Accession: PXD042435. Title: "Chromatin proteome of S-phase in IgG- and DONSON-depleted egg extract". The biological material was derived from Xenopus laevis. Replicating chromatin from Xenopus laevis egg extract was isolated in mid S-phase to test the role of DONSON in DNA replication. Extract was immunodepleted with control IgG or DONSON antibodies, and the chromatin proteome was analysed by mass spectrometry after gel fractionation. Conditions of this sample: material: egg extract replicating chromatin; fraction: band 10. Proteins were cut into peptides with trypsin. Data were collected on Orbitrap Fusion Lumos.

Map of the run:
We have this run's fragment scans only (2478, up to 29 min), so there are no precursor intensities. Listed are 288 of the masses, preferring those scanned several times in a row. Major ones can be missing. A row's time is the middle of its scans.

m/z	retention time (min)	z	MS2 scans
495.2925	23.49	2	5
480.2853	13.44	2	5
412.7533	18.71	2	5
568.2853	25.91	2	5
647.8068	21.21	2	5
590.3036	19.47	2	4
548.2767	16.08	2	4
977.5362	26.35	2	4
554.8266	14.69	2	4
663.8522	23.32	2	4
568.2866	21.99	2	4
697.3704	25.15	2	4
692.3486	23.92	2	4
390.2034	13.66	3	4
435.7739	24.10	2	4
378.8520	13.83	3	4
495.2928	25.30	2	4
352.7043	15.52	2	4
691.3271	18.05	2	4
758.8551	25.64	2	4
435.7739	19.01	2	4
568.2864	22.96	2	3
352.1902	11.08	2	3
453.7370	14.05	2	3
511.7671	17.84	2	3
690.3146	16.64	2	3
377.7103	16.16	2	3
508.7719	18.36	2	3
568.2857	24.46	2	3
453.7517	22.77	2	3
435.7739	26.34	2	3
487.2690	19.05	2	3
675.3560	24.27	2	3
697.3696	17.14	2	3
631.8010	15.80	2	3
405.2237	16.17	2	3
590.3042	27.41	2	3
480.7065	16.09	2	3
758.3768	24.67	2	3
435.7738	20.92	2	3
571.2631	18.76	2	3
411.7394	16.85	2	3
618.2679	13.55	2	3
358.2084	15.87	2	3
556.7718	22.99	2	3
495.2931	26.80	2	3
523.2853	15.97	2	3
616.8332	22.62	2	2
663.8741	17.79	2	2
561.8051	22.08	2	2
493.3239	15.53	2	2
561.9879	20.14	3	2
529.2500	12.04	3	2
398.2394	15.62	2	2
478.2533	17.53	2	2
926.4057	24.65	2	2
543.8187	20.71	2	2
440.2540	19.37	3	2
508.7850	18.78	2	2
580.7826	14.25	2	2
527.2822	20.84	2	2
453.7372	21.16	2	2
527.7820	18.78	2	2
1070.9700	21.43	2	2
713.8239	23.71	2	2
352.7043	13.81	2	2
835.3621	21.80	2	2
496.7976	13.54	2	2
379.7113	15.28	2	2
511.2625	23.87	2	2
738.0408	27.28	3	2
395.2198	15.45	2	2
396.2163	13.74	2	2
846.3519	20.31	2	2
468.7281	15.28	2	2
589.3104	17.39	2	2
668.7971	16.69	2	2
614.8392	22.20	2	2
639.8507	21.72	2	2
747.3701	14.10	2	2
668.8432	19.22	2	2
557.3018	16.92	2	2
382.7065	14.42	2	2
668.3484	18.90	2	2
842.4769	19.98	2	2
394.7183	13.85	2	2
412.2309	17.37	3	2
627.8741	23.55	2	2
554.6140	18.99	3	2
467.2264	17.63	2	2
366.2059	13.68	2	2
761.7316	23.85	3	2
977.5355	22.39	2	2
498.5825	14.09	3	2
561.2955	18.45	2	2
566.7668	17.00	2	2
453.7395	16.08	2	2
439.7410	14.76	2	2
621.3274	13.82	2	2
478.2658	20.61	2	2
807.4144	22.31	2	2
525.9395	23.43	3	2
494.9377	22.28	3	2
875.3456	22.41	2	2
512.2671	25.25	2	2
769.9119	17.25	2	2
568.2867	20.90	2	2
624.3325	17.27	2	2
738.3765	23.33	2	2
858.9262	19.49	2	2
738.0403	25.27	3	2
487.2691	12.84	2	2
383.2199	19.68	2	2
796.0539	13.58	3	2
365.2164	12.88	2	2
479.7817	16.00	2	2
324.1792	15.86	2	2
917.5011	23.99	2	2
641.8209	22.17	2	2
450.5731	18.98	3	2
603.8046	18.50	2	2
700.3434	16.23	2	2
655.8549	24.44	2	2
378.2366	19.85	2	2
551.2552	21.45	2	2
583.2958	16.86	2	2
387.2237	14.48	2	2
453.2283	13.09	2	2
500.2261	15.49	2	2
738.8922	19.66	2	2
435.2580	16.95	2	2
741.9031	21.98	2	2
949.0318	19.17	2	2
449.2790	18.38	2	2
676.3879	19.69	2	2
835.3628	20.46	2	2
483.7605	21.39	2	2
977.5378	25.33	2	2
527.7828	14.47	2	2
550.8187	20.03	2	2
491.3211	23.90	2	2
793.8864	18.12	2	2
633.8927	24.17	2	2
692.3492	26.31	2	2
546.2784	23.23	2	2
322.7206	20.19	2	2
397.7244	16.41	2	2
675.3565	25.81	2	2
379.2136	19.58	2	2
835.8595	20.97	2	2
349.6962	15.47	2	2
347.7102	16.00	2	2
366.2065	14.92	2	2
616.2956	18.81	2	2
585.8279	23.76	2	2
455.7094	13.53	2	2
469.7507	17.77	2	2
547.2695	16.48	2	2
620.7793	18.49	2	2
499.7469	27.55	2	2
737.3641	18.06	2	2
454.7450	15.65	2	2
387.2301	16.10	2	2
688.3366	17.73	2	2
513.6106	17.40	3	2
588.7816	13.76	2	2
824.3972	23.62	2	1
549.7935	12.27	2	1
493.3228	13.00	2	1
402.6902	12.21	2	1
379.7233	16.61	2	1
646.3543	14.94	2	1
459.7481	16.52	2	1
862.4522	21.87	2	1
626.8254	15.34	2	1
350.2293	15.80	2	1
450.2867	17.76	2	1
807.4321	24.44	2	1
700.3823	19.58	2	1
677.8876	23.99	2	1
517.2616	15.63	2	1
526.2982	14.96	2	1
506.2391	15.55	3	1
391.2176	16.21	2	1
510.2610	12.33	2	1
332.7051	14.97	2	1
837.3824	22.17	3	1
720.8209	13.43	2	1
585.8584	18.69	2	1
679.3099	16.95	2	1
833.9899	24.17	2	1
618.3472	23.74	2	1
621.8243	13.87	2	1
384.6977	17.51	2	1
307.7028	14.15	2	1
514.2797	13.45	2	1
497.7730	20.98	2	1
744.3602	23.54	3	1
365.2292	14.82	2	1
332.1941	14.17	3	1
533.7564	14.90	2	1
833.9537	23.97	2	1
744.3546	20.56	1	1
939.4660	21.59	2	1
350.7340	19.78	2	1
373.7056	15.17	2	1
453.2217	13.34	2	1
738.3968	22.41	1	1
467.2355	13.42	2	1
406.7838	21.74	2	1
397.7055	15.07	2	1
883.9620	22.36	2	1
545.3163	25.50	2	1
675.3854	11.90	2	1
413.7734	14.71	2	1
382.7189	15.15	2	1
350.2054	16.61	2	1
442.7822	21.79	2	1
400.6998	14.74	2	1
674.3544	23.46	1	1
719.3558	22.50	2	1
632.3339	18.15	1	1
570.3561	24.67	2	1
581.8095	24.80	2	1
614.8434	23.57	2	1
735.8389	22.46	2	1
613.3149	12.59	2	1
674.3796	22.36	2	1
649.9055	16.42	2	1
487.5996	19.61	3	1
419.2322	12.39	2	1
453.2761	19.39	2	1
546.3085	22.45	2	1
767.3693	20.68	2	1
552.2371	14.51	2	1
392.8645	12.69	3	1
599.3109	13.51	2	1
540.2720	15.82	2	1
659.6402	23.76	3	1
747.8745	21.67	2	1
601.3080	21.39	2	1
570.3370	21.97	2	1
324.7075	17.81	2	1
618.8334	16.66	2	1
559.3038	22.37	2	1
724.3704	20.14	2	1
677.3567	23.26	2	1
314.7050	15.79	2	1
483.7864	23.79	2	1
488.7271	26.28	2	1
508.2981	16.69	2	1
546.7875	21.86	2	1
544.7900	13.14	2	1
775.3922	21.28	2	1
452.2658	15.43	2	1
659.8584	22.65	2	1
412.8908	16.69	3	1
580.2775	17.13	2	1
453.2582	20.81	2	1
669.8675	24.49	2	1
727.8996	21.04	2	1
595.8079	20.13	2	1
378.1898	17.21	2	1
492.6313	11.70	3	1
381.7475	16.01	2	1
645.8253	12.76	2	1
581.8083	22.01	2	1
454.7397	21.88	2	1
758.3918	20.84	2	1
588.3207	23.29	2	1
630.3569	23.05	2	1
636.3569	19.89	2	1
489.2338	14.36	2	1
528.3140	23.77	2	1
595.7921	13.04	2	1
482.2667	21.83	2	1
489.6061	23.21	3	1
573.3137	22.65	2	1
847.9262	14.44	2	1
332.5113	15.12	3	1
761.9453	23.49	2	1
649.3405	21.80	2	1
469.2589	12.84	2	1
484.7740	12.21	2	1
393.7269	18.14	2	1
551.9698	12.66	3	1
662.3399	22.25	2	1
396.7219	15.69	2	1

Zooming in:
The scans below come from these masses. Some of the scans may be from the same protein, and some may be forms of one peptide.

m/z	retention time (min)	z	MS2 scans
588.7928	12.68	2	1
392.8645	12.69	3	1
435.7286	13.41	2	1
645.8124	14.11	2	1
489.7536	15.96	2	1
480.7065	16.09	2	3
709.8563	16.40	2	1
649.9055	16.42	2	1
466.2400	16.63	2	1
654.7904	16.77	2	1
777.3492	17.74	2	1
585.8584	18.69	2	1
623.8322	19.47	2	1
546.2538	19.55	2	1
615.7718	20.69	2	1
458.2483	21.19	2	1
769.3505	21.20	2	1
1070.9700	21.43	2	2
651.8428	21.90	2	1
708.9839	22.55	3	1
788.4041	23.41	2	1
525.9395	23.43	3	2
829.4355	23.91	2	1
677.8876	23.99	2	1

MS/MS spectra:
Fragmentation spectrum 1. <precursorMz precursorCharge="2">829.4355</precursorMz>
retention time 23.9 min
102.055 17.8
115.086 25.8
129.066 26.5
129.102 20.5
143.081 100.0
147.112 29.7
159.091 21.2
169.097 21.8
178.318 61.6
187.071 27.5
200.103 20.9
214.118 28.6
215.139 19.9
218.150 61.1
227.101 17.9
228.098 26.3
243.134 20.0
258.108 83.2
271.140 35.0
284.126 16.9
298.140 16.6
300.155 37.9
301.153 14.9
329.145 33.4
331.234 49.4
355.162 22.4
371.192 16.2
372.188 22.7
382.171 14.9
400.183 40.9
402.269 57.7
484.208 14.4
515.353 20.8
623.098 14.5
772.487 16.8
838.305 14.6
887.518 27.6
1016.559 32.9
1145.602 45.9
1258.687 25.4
Call: AAAGELEEDSGLLALAK (prob. 99%)
From: EF-hand domain family member D1 L homeolog (efhd1.L, Q6GP23)
Annotated peaks: {"y1": 147.112, "y2": 218.150, "y3": 331.234, "y4": 402.269, "y5": 515.353, "y8": 772.487, "y9": 887.518, "y10": 1016.559, "y11": 1145.602, "y12": 1258.687, "b2": 143.081, "b3": 214.118, "b4": 271.140, "b5": 400.183, "y1-18": 129.102, "b5-18": 382.171, "a2": 115.086, "a5": 372.188, "internal AG": 129.066, "internal GE": 187.071, "internal AAG": 200.103, "internal EL-28": 215.139, "internal EL": 243.134, "internal AGE": 258.108, "internal GEL": 300.155, "internal AAGE": 329.145, "internal AGEL": 371.192, "imm(E)": 102.055}

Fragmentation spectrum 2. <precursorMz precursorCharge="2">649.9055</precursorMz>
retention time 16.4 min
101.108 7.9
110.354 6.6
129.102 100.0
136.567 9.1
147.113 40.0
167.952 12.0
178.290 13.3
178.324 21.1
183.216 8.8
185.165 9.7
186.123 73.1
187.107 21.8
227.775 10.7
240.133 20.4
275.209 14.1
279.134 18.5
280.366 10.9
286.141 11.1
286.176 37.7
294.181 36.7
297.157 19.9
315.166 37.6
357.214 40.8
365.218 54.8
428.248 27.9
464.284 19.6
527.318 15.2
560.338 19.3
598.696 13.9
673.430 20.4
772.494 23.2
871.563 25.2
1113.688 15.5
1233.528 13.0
Call: GKEIVVLGVEKK (prob. 99%)
From: Proteasome subunit alpha type-7-A (psma7-a, Q9PVY6) (or a close relative)
Annotated peaks: {"y1": 147.113, "y2": 275.209, "y5": 560.338, "y6": 673.430, "y7": 772.494, "y8": 871.563, "y10": 1113.688, "b2": 186.123, "b3": 315.166, "b4": 428.248, "b5": 527.318, "y1-18": 129.102, "b3-18": 297.157, "internal GVE": 286.141, "internal VEK": 357.214, "imm(K)": 101.108}

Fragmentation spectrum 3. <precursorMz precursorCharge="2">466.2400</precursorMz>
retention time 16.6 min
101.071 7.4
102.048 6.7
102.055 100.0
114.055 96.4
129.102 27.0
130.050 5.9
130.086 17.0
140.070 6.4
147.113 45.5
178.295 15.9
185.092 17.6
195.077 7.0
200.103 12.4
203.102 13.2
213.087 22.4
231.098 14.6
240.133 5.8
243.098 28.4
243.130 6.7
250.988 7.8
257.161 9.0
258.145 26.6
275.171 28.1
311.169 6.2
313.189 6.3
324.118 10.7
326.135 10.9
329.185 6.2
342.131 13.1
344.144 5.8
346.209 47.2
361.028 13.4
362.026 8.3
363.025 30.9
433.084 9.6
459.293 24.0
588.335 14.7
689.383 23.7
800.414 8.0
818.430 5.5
Call: (+42.01)-AETELAQK (prob. 99%)
From: EF-hand domain family member D1 L homeolog (efhd1.L, Q6GP23)
Annotated peaks: {"y1": 147.113, "y2": 275.171, "y3": 346.209, "y4": 459.293, "y5": 588.335, "y6": 689.383, "y7": 818.430, "b1": 114.055, "b2": 243.098, "b3": 344.144, "y1-18": 129.102, "y1-17": 130.086, "y2-18": 257.161, "y2-17": 258.145, "y3-17": 329.185, "y7-18": 800.414, "b3-18": 326.135, "internal AQ": 200.103, "internal ET-28": 203.102, "internal ET-18": 213.087, "internal ET": 231.098, "internal LAQ": 313.189, "imm(Q)": 101.071, "imm(E)": 102.055}

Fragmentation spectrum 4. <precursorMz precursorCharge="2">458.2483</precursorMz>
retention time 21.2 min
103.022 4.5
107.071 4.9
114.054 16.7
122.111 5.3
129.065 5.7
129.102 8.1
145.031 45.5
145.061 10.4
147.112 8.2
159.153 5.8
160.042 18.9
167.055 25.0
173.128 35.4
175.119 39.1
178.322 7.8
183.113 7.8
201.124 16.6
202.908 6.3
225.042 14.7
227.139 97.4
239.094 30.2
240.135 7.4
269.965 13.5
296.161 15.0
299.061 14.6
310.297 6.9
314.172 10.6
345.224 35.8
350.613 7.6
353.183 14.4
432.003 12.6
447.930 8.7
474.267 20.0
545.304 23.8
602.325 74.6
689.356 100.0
Call: (+42.01)-ALSGAEGLR (prob. 99%)
From: 26S proteasome non-ATPase regulatory subunit 8 (psmd8.L, A2RV94)
Annotated peaks: {"y1": 175.119, "y3": 345.224, "y4": 474.267, "y5": 545.304, "y6": 602.325, "y7": 689.356, "b1": 114.054, "b2": 227.139, "b3": 314.172, "b3-18": 296.161, "b4-18": 353.183, "internal GA": 129.065, "internal SG": 145.061, "internal LS-28": 173.128, "internal LS-18": 183.113, "internal LS": 201.124}

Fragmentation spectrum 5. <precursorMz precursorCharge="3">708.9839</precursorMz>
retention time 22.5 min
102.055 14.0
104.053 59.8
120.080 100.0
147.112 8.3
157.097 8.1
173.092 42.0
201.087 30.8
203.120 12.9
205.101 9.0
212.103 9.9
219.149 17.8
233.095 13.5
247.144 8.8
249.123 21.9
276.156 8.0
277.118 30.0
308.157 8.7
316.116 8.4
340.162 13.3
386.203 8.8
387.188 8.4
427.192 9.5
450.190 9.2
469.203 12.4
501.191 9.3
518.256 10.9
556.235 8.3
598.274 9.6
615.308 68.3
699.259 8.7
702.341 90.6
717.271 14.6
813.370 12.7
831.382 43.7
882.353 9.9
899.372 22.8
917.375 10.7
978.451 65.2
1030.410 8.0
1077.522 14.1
Call: AEDNADTVTMVFESPNQEK (prob. 99%)
From: Proliferating cell nuclear antigen (pcna, P18248)
Annotated peaks: {"y1": 147.112, "y2": 276.156, "y4": 518.256, "y5": 615.308, "y5^2+": 308.157, "y6": 702.341, "y7": 831.382, "y8": 978.451, "y9": 1077.522, "b2": 201.087, "b3": 316.116, "b5": 501.191, "b7": 717.271, "b9": 917.375, "y3-18": 386.203, "y3-17": 387.188, "y5-17": 598.274, "y7-18": 813.370, "b7-18": 699.259, "b9-18": 899.372, "b10-18": 1030.410, "a2": 173.092, "internal TM-28": 205.101, "internal PN": 212.103, "internal VF-28": 219.149, "internal TM": 233.095, "internal VF": 247.144, "internal FE-28": 249.123, "internal FE": 277.118, "internal PNQ": 340.162, "internal SPNQ": 427.192, "internal PNQE": 469.203, "imm(E)": 102.055, "imm(M)": 104.053, "imm(F)": 120.080}

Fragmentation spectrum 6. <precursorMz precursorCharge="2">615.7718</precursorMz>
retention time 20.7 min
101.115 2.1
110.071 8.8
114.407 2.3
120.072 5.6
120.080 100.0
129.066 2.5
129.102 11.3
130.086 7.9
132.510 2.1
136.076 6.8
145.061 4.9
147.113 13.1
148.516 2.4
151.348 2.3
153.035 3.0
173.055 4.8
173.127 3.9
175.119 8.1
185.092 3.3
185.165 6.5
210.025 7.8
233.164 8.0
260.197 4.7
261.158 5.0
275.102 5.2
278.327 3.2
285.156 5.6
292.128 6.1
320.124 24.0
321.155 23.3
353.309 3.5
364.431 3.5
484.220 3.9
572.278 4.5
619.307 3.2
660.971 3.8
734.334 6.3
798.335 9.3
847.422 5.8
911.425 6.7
Call: DGFIDM(+15.99)M(+15.99)ELK (prob. 99%)
From: EF-hand domain family member D1 L homeolog (efhd1.L, Q6GP23)
Annotated peaks: {"y1": 147.113, "y2": 260.197, "y6": 798.335, "y7": 911.425, "b2": 173.055, "b3": 320.124, "y1-18": 129.102, "y1-17": 130.086, "y5-64": 619.307, "y6-64": 734.334, "y7-64": 847.422, "a2": 145.061, "a3": 292.128, "internal FI-28": 233.164, "internal FI": 261.158, "imm(F)": 120.080}

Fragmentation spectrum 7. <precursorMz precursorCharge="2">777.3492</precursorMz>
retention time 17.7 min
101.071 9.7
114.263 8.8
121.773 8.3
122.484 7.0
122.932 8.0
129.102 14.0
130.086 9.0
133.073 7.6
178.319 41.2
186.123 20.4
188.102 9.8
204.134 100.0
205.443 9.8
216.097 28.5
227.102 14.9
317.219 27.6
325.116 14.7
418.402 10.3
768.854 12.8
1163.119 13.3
Call: QSSGPEDNM(+15.99)FQIGK (prob. 60%)
From: Activated RNA polymerase II transcriptional coactivator p15 (sub1.S, A0A1L8HRX1), if the peptide is right
Annotated peaks: {"y2": 204.134, "y3": 317.219, "b2": 216.097, "y1-18": 129.102, "y1-17": 130.086, "y2-18": 186.123, "a1": 101.071, "a2": 188.102, "internal PE": 227.102}

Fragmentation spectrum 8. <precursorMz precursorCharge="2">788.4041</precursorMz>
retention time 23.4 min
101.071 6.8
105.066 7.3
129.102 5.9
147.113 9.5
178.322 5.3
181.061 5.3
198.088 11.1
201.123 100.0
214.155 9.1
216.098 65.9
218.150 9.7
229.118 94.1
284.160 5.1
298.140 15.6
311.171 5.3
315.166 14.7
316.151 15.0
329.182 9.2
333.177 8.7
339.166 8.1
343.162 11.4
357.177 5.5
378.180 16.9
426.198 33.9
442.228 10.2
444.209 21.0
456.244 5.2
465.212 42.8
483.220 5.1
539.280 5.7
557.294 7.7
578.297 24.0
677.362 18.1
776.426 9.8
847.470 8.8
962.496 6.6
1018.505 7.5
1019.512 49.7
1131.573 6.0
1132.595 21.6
Call: DLSQIGDAVVISC(+57.02)AK (prob. 99%)
From: Proliferating cell nuclear antigen (pcna, P18248)
Annotated peaks: {"y1": 147.113, "y2": 218.150, "y3": 378.180, "y4": 465.212, "y5": 578.297, "y6": 677.362, "y7": 776.426, "y8": 847.470, "y9": 962.496, "y10": 1019.512, "y11": 1132.595, "b2": 229.118, "b3": 316.151, "b4": 444.209, "b5": 557.294, "y1-18": 129.102, "b3-18": 298.140, "b4-18": 426.198, "b5-18": 539.280, "a2": 201.123, "internal SQ-18": 198.088, "internal SQ": 216.098, "internal LSQ-18": 311.171, "internal LSQ": 329.182, "internal GDAV": 343.162, "internal IGDA": 357.177, "imm(Q)": 101.071}

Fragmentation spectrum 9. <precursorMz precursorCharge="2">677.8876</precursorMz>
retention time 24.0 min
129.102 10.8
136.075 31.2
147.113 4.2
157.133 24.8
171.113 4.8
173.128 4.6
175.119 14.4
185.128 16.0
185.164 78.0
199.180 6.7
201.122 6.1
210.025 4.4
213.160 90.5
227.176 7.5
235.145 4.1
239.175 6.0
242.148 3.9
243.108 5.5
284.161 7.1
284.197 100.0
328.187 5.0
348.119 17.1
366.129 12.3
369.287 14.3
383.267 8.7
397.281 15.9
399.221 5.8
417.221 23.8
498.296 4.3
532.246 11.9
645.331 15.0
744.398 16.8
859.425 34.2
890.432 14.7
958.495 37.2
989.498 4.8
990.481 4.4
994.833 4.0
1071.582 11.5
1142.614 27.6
Call: LVAIVDVIDQNR (prob. 99%)
From: Large ribosomal subunit protein eL14 (LOC121394610, A0A1L8FWH1)
Annotated peaks: {"y1": 175.119, "y3": 417.221, "y4": 532.246, "y5": 645.331, "y6": 744.398, "y7": 859.425, "y8": 958.495, "y9": 1071.582, "y10": 1142.614, "b2": 213.160, "b3": 284.197, "b4": 397.281, "a2": 185.164, "a4": 369.287, "internal AI-28": 157.133, "internal VA": 171.113, "internal AI": 185.128, "internal QN": 243.108, "internal IVD": 328.187, "internal VAIV": 383.267, "internal AIVD": 399.221}

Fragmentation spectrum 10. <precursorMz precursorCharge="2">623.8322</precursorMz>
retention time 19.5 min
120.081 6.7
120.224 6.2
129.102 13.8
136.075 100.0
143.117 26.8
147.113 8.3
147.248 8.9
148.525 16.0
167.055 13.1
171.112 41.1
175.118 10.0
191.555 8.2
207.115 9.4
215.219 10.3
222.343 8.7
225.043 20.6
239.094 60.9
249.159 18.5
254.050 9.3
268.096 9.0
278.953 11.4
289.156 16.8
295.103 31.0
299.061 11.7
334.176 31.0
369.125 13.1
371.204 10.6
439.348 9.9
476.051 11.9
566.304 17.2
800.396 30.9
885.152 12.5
Call: VAYLSFGPHAGK (prob. 90%)
From: Large ribosomal subunit protein eL14 (LOC121394610, A0A1L8FWH1)
Annotated peaks: {"y1": 147.113, "y6": 566.304, "y8": 800.396, "b2": 171.112, "b3": 334.176, "y1-18": 129.102, "a2": 143.117, "imm(F)": 120.081, "imm(Y)": 136.075}

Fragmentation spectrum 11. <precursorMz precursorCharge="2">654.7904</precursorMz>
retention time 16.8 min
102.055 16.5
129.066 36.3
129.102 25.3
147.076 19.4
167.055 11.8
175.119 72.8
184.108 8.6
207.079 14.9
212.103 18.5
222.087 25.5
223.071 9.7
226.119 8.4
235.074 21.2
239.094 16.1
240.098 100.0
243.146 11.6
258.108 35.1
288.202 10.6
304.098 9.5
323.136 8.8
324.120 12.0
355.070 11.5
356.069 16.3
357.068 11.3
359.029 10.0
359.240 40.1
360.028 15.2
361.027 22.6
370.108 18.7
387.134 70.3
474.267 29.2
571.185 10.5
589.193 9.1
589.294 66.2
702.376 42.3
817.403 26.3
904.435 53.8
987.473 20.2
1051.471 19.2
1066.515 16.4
Call: EQM(+15.99)SDIDDAIR (prob. 99%)
From: Activated RNA polymerase II transcriptional coactivator p15 (sub1.S, A0A1L8HRX1)
Annotated peaks: {"y1": 175.119, "y2": 288.202, "y3": 359.240, "y4": 474.267, "y5": 589.294, "y6": 702.376, "y7": 817.403, "y8": 904.435, "y9": 1051.471, "b2": 258.108, "y9-64": 987.473, "b2-18": 240.098, "b3-18": 387.134, "b5-18": 589.193, "a1": 102.055, "internal M(+15.99)S-28": 207.079, "internal M(+15.99)S": 235.074}

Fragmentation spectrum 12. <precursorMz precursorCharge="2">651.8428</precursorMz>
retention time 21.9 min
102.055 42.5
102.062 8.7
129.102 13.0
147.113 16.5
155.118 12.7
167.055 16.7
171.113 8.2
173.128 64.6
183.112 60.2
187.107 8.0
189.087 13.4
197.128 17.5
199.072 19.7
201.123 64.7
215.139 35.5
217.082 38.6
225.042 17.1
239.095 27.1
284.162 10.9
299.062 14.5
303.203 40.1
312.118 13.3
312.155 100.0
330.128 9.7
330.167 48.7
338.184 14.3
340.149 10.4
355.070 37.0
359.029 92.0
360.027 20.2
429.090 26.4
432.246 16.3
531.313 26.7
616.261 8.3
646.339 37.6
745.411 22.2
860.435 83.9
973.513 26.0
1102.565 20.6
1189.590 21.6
Call: LSEIDVDVEGVK (prob. 99%)
From: EF-hand domain family member D1 L homeolog (efhd1.L, Q6GP23)
Annotated peaks: {"y1": 147.113, "y3": 303.203, "y4": 432.246, "y5": 531.313, "y6": 646.339, "y7": 745.411, "y8": 860.435, "y9": 973.513, "y10": 1102.565, "y11": 1189.590, "b2": 201.123, "b3": 330.167, "y1-18": 129.102, "b2-18": 183.112, "b3-18": 312.155, "a2": 173.128, "internal SE-28": 189.087, "internal SE-18": 199.072, "internal SE": 217.082, "internal DVD": 330.128, "imm(E)": 102.055}

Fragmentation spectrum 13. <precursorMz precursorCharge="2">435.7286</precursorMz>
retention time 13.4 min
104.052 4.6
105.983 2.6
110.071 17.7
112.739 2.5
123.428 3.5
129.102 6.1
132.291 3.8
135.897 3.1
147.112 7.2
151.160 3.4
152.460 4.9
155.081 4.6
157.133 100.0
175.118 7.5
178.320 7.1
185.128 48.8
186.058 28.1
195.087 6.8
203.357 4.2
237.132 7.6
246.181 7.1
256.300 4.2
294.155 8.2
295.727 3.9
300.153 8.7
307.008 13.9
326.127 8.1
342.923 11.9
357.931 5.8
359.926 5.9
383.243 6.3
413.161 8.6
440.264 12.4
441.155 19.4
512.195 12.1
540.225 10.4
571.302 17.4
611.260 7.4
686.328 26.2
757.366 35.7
Call: IADMGHVK (prob. 99%)
From: a variant or close relative of Proliferating cell nuclear antigen (pcna, P18248)
Annotated peaks: {"y1": 147.112, "y2": 246.181, "y3": 383.243, "y4": 440.264, "y5": 571.302, "y6": 686.328, "y7": 757.366, "b2": 185.128, "b3": 300.153, "y1-18": 129.102, "a2": 157.133, "internal GH": 195.087, "internal GHV": 294.155, "internal MGH": 326.127, "internal DMGH": 441.155, "imm(M)": 104.052, "imm(H)": 110.071}

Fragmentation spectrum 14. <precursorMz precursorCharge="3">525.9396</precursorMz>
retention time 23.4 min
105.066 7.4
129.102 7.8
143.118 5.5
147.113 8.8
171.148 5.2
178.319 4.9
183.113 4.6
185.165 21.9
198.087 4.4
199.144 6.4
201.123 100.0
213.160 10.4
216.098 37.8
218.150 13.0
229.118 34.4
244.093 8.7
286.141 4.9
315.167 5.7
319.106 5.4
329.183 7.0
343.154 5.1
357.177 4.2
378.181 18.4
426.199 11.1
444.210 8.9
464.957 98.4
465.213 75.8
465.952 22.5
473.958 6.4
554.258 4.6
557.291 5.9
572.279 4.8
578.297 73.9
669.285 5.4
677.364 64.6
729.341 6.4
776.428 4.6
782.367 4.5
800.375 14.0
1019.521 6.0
Same neutral mass as scan 8, at another charge and at about the same time. Shared peaks include scan 8's y1, y2, y3, y4, y5, y6, y7 and y10.
Call: DLSQIGDAVVISC(+57.02)AK (prob. 99%)
From: Proliferating cell nuclear antigen (pcna, P18248)
Annotated peaks: {"y1": 147.113, "y2": 218.150, "y3": 378.181, "y4": 465.213, "y5": 578.297, "y6": 677.364, "y7": 776.428, "y10": 1019.521, "b2": 229.118, "b4": 444.210, "b5": 557.291, "b7": 729.341, "b8": 800.375, "y1-18": 129.102, "b4-18": 426.199, "b8-18": 782.367, "a2": 201.123, "internal VV-28": 171.148, "internal VI-28": 185.165, "internal SQ-18": 198.087, "internal VV": 199.144, "internal VI": 213.160, "internal SQ": 216.098, "internal GDA": 244.093, "internal IGD": 286.141, "internal SC(+57.02)A": 319.106, "internal LSQ": 329.183, "internal IGDA": 357.177}

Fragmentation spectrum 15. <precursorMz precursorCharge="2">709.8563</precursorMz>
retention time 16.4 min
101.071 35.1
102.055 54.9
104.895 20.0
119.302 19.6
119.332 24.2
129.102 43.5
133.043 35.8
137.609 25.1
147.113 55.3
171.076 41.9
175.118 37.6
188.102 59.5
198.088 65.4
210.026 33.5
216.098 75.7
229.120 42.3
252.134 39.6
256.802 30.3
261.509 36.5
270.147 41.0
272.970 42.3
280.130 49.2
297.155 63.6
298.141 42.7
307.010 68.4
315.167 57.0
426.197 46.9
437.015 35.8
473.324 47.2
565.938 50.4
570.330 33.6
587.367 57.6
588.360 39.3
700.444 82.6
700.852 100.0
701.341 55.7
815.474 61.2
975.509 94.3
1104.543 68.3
Call: QSVEC(+57.02)DINGLRK (prob. 99%)
From: Keratin, type I cytoskeletal 19 (krt19.L, Q6IRP5) (or a close relative)
Annotated peaks: {"y1": 147.113, "y4": 473.324, "y5": 587.367, "y6": 700.444, "y7": 815.474, "y8": 975.509, "y9": 1104.543, "b2": 216.098, "b3": 315.167, "y1-18": 129.102, "y5-17": 570.330, "b2-18": 198.088, "b3-18": 297.155, "b3-17": 298.141, "b4-18": 426.197, "a1": 101.071, "a2": 188.102, "parent-18^2+": 700.852, "parent-17^2+": 701.341, "internal VE": 229.120, "imm(E)": 102.055, "imm(C(cam))": 133.043}

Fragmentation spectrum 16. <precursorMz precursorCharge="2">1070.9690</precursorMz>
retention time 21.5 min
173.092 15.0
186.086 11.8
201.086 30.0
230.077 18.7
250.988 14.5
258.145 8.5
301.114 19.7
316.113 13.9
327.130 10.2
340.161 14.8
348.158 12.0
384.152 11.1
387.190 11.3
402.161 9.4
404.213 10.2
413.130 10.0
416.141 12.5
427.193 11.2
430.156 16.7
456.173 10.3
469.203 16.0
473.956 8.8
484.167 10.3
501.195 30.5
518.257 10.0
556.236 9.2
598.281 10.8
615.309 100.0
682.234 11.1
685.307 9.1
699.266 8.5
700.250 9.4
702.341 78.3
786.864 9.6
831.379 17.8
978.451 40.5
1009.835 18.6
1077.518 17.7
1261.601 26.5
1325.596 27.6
Relative to scan 5, this peptide measures about 15.99 Da heavier. The peaks in common include that scan's b3, b5, y4, y5, y6, y7, y8 and y9.
Call: AEDNADTVTM(+15.99)VFESPNQEK (prob. 99%)
From: Proliferating cell nuclear antigen (pcna, P18248)
Annotated peaks: {"y3": 404.213, "y4": 518.257, "y5": 615.309, "y6": 702.341, "y7": 831.379, "y8": 978.451, "y9": 1077.518, "y11": 1325.596, "b2": 201.086, "b3": 316.113, "b4": 430.156, "b5": 501.195, "y2-18": 258.145, "y3-17": 387.190, "y5-17": 598.281, "y11-64": 1261.601, "b4-17": 413.130, "b5-17": 484.167, "a2": 173.092, "a4": 402.161, "internal NA": 186.086, "internal DN": 230.077, "internal DNA": 301.114, "internal PNQ": 340.161, "internal VTM(+15.99)": 348.158, "internal DNAD": 416.141, "internal SPNQ": 427.193, "internal PNQE": 469.203}

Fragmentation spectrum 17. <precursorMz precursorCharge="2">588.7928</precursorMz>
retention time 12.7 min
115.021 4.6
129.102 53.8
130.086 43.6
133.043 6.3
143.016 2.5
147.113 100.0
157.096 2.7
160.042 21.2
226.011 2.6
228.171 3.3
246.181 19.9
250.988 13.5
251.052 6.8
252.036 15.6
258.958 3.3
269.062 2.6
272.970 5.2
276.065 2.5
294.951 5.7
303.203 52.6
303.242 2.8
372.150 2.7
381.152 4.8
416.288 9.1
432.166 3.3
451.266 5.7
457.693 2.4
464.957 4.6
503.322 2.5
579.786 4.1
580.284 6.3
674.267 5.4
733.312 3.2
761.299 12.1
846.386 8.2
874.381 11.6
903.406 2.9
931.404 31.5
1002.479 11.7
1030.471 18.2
Call: C(+57.02)DRNQSIGVK (prob. 99%)
From: Proliferating cell nuclear antigen (pcna, P18248)
Annotated peaks: {"y1": 147.113, "y2": 246.181, "y3": 303.203, "y4": 416.288, "y5": 503.322, "y8^2+": 451.266, "b2": 276.065, "b3": 432.166, "b5": 674.267, "b6": 761.299, "b6^2+": 381.152, "b7": 874.381, "b8": 931.404, "b9": 1030.471, "y1-18": 129.102, "y1-17": 130.086, "y2-18": 228.171, "b6-18^2+": 372.150, "b8-17^2+": 457.693, "a1": 133.043, "a7": 846.386, "a8": 903.406, "a9": 1002.479, "parent-18^2+": 579.786, "parent-17^2+": 580.284, "internal GV": 157.096}

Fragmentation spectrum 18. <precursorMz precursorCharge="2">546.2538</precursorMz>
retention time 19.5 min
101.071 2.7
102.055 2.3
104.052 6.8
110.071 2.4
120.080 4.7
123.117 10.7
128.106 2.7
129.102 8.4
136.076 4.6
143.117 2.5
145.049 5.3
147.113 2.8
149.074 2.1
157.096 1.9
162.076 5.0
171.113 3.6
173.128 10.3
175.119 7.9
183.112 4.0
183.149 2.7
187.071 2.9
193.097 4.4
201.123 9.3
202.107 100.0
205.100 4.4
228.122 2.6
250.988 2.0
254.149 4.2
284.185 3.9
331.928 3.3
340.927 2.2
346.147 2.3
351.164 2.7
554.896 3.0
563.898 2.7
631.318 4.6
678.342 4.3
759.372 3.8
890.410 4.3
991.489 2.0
Call: no reliable match

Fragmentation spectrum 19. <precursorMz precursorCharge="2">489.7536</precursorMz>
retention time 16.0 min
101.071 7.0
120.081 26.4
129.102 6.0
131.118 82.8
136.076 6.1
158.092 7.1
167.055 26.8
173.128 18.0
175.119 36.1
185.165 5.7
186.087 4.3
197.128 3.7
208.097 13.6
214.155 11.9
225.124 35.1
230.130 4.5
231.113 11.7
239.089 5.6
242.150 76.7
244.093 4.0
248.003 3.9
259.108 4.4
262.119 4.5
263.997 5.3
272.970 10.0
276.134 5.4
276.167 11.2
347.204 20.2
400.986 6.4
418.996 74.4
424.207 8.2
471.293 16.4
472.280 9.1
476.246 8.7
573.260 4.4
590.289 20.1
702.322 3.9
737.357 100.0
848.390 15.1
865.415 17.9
Call: IQFNEATR (prob. 99%)
From: 26S proteasome non-ATPase regulatory subunit 8 (psmd8.L, A2RV94)
Annotated peaks: {"y1": 175.119, "y2": 276.167, "y3": 347.204, "y4": 476.246, "y5": 590.289, "y6": 737.357, "y7": 865.415, "b2": 242.150, "y1-17": 158.092, "y5-17": 573.260, "y7-17": 848.390, "y7-18^2+": 424.207, "b2-17": 225.124, "a2": 214.155, "internal NE": 244.093, "internal FN": 262.119, "internal QF": 276.134, "imm(Q)": 101.071, "imm(F)": 120.081}

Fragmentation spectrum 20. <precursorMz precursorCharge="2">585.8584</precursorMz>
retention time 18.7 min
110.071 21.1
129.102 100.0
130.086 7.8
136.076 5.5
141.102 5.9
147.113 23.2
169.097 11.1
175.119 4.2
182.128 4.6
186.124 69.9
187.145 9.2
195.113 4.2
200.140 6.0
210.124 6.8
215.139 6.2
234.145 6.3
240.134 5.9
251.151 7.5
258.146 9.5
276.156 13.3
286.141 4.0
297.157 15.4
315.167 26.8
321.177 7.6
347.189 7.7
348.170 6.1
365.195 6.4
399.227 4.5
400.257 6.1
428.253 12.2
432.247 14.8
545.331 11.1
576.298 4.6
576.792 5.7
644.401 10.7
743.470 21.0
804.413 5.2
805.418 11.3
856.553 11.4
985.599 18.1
Against scan 2, this peptide measures about 128.09 Da lighter. Recurring here: scan 2's b2, b3, b4 and y1. Shifted by that mass: scan 2's y5 to 432.247 (y4 here), y6 to 545.331 (y5 here), y7 to 644.401 (y6 here), y8 to 743.470 (y7 here), y10 to 985.599 (y9 here).
Call: GKEIVVLGVEK (prob. 99%)
From: Proteasome subunit alpha type-7-A (psma7-a, Q9PVY6) (or a close relative)
Annotated peaks: {"y1": 147.113, "y2": 276.156, "y4": 432.247, "y5": 545.331, "y6": 644.401, "y7": 743.470, "y8": 856.553, "y9": 985.599, "b2": 186.124, "b3": 315.167, "b4": 428.253, "y1-18": 129.102, "y1-17": 130.086, "y2-18": 258.146, "b2-17": 169.097, "b3-18": 297.157, "a4": 400.257, "internal GVE": 286.141, "internal LGVE": 399.227}

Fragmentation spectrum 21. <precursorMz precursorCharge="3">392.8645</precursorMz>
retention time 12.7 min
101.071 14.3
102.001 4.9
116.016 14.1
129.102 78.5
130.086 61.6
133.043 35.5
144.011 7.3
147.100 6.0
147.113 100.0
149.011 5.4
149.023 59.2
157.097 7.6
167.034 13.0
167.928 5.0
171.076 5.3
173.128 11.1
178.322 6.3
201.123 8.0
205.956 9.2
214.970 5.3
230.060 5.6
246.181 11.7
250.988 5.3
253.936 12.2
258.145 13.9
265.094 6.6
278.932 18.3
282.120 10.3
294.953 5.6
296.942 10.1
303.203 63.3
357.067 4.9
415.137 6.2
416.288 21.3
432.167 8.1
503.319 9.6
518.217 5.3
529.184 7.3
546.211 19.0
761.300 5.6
Same neutral mass as scan 17, in a different charge state and at about the same time. Recurring here: that scan's b3, b6, y1, y2, y3, y4 and y5.
Call: C(+57.02)DRNQSIGVK (prob. 99%)
From: Proliferating cell nuclear antigen (pcna, P18248)
Annotated peaks: {"y1": 147.113, "y2": 246.181, "y3": 303.203, "y4": 416.288, "y5": 503.319, "b3": 432.167, "b4": 546.211, "b6": 761.300, "y1-18": 129.102, "y1-17": 130.086, "b3-17": 415.137, "b4-17": 529.184, "b4-17^2+": 265.094, "a1": 133.043, "a4": 518.217, "internal GV": 157.097, "internal SI-28": 173.128, "internal SI": 201.123, "internal SIG": 258.145, "imm(Q)": 101.071}

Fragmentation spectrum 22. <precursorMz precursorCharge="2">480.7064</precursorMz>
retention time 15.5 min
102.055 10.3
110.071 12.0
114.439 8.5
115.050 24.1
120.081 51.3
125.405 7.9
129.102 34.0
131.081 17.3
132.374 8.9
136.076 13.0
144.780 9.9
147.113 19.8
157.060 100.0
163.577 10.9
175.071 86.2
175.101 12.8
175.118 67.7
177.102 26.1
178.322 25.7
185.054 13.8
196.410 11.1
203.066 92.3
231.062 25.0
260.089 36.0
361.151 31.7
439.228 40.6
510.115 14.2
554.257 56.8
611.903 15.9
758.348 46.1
Call: SDGFDTYR (prob. 95%)
From: Proliferating cell nuclear antigen (pcna, P18248)
Annotated peaks: {"y1": 175.118, "y3": 439.228, "y4": 554.257, "y6": 758.348, "b2": 203.066, "b3": 260.089, "b2-18": 185.054, "a2": 175.071, "imm(F)": 120.081, "imm(Y)": 136.076}

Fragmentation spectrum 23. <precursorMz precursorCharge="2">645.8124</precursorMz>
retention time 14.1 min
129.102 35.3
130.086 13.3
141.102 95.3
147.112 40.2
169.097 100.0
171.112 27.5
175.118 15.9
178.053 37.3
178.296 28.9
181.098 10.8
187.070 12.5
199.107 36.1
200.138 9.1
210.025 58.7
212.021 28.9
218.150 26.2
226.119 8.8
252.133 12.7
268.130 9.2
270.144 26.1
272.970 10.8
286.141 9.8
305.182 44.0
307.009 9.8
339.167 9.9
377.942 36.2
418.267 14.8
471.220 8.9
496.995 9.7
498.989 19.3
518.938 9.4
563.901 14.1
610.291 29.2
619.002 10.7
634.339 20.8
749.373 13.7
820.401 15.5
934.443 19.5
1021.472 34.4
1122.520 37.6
Call: APTSNADSELSAK (prob. 99%)
From: EF-hand domain family member D1 L homeolog (efhd1.L, Q6GP23)
Annotated peaks: {"y1": 147.112, "y2": 218.150, "y3": 305.182, "y4": 418.267, "y6": 634.339, "y7": 749.373, "y8": 820.401, "y9": 934.443, "y10": 1021.472, "y11": 1122.520, "y12^2+": 610.291, "b2": 169.097, "b3": 270.144, "b5": 471.220, "y1-18": 129.102, "y1-17": 130.086, "y2-18": 200.138, "b3-18": 252.133, "b4-18": 339.167, "a2": 141.102, "internal PT-28": 171.112, "internal PT-18": 181.098, "internal AD": 187.070, "internal PT": 199.107, "internal PTS-18": 268.130, "internal PTS": 286.141}

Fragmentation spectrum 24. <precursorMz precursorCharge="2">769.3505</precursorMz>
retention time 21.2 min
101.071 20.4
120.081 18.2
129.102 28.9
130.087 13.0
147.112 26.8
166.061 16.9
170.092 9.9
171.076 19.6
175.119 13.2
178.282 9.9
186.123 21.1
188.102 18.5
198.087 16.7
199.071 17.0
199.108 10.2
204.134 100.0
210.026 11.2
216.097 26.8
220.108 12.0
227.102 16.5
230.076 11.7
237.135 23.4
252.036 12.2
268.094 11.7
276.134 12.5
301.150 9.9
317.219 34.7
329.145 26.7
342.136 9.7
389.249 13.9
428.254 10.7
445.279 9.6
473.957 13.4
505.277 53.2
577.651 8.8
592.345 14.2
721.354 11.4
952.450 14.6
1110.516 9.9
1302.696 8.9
Call: QSSGPEDNMFQIGK (prob. 99%)
From: Activated RNA polymerase II transcriptional coactivator p15 (sub1.S, A0A1L8HRX1)
Annotated peaks: {"y1": 147.112, "y2": 204.134, "y3": 317.219, "y4": 445.279, "y5": 592.345, "y8": 952.450, "b2": 216.097, "y1-18": 129.102, "y1-17": 130.087, "y2-18": 186.123, "y4-17": 428.254, "b2-18": 198.087, "b2-17": 199.071, "b4-18": 342.136, "a1": 101.071, "a2": 188.102, "internal PE-28": 199.108, "internal PE": 227.102, "internal DN": 230.076, "internal FQ": 276.134, "internal SSGP": 329.145, "imm(F)": 120.081}

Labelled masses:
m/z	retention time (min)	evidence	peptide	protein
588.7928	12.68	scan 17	C(+57.02)DRNQSIGVK	pcna
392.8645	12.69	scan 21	C(+57.02)DRNQSIGVK	pcna
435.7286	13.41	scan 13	IADMGHVK	a variant or close relative of pcna
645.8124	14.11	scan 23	APTSNADSELSAK	efhd1.L
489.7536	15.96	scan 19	IQFNEATR	psmd8.L
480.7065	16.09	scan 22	SDGFDTYR	pcna
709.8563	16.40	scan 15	QSVEC(+57.02)DINGLRK	krt19.L (or a close relative)
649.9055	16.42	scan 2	GKEIVVLGVEKK	psma7-a (or a close relative)
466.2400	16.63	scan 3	(+42.01)-AETELAQK	efhd1.L
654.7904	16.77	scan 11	EQM(+15.99)SDIDDAIR	sub1.S
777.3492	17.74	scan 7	QSSGPEDNM(+15.99)FQIGK (uncertain)	sub1.S, if the peptide is right
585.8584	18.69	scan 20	GKEIVVLGVEK	psma7-a (or a close relative)
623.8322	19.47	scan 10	VAYLSFGPHAGK	Large ribosomal subunit protein eL14 (A0A1L8FWH1)
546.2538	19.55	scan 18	unassigned	-
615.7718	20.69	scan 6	DGFIDM(+15.99)M(+15.99)ELK	efhd1.L
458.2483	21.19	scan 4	(+42.01)-ALSGAEGLR	psmd8.L
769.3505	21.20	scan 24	QSSGPEDNMFQIGK	sub1.S
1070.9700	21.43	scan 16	AEDNADTVTM(+15.99)VFESPNQEK	pcna
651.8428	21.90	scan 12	LSEIDVDVEGVK	efhd1.L
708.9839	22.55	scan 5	AEDNADTVTMVFESPNQEK	pcna
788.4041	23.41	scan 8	DLSQIGDAVVISC(+57.02)AK	pcna
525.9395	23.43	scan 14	DLSQIGDAVVISC(+57.02)AK	pcna
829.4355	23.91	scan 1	AAAGELEEDSGLLALAK	efhd1.L
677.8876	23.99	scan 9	LVAIVDVIDQNR	Large ribosomal subunit protein eL14 (A0A1L8FWH1)

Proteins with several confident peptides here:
- Scans 1, 3, 6, 12 and 23: 5 peptides of EF-hand domain family member D1 L homeolog (efhd1.L, Q6GP23). These scans cover residues 2-9, 37-49, 99-108 and 150-178 of its 231 residues.
- Scans 2 and 20: 2 peptides of Proteasome subunit alpha type-7-A (psma7-a, Q9PVY6). These scans cover residues 37-48 of its 248 residues. Each could also come from a close relative.
- Scans 4 and 19: 2 peptides of 26S proteasome non-ATPase regulatory subunit 8 (psmd8.L, A2RV94). These scans cover residues 2-10 and 203-210 of its 271 residues.
- Scans 5, 8, 13, 14, 16, 17, 21 and 22: 5 peptides of Proliferating cell nuclear antigen (pcna, P18248) or of its close relatives.
- Scans 9 and 10: 2 peptides of Large ribosomal subunit protein eL14 (LOC121394610, A0A1L8FWH1). These scans cover residues 12-35 of its 138 residues.
- Scans 11 and 24: 2 peptides of Activated RNA polymerase II transcriptional coactivator p15 (sub1.S, A0A1L8HRX1). These scans cover residues 80-93 and 140-150 of its 152 residues. Scan 7 may belong here too.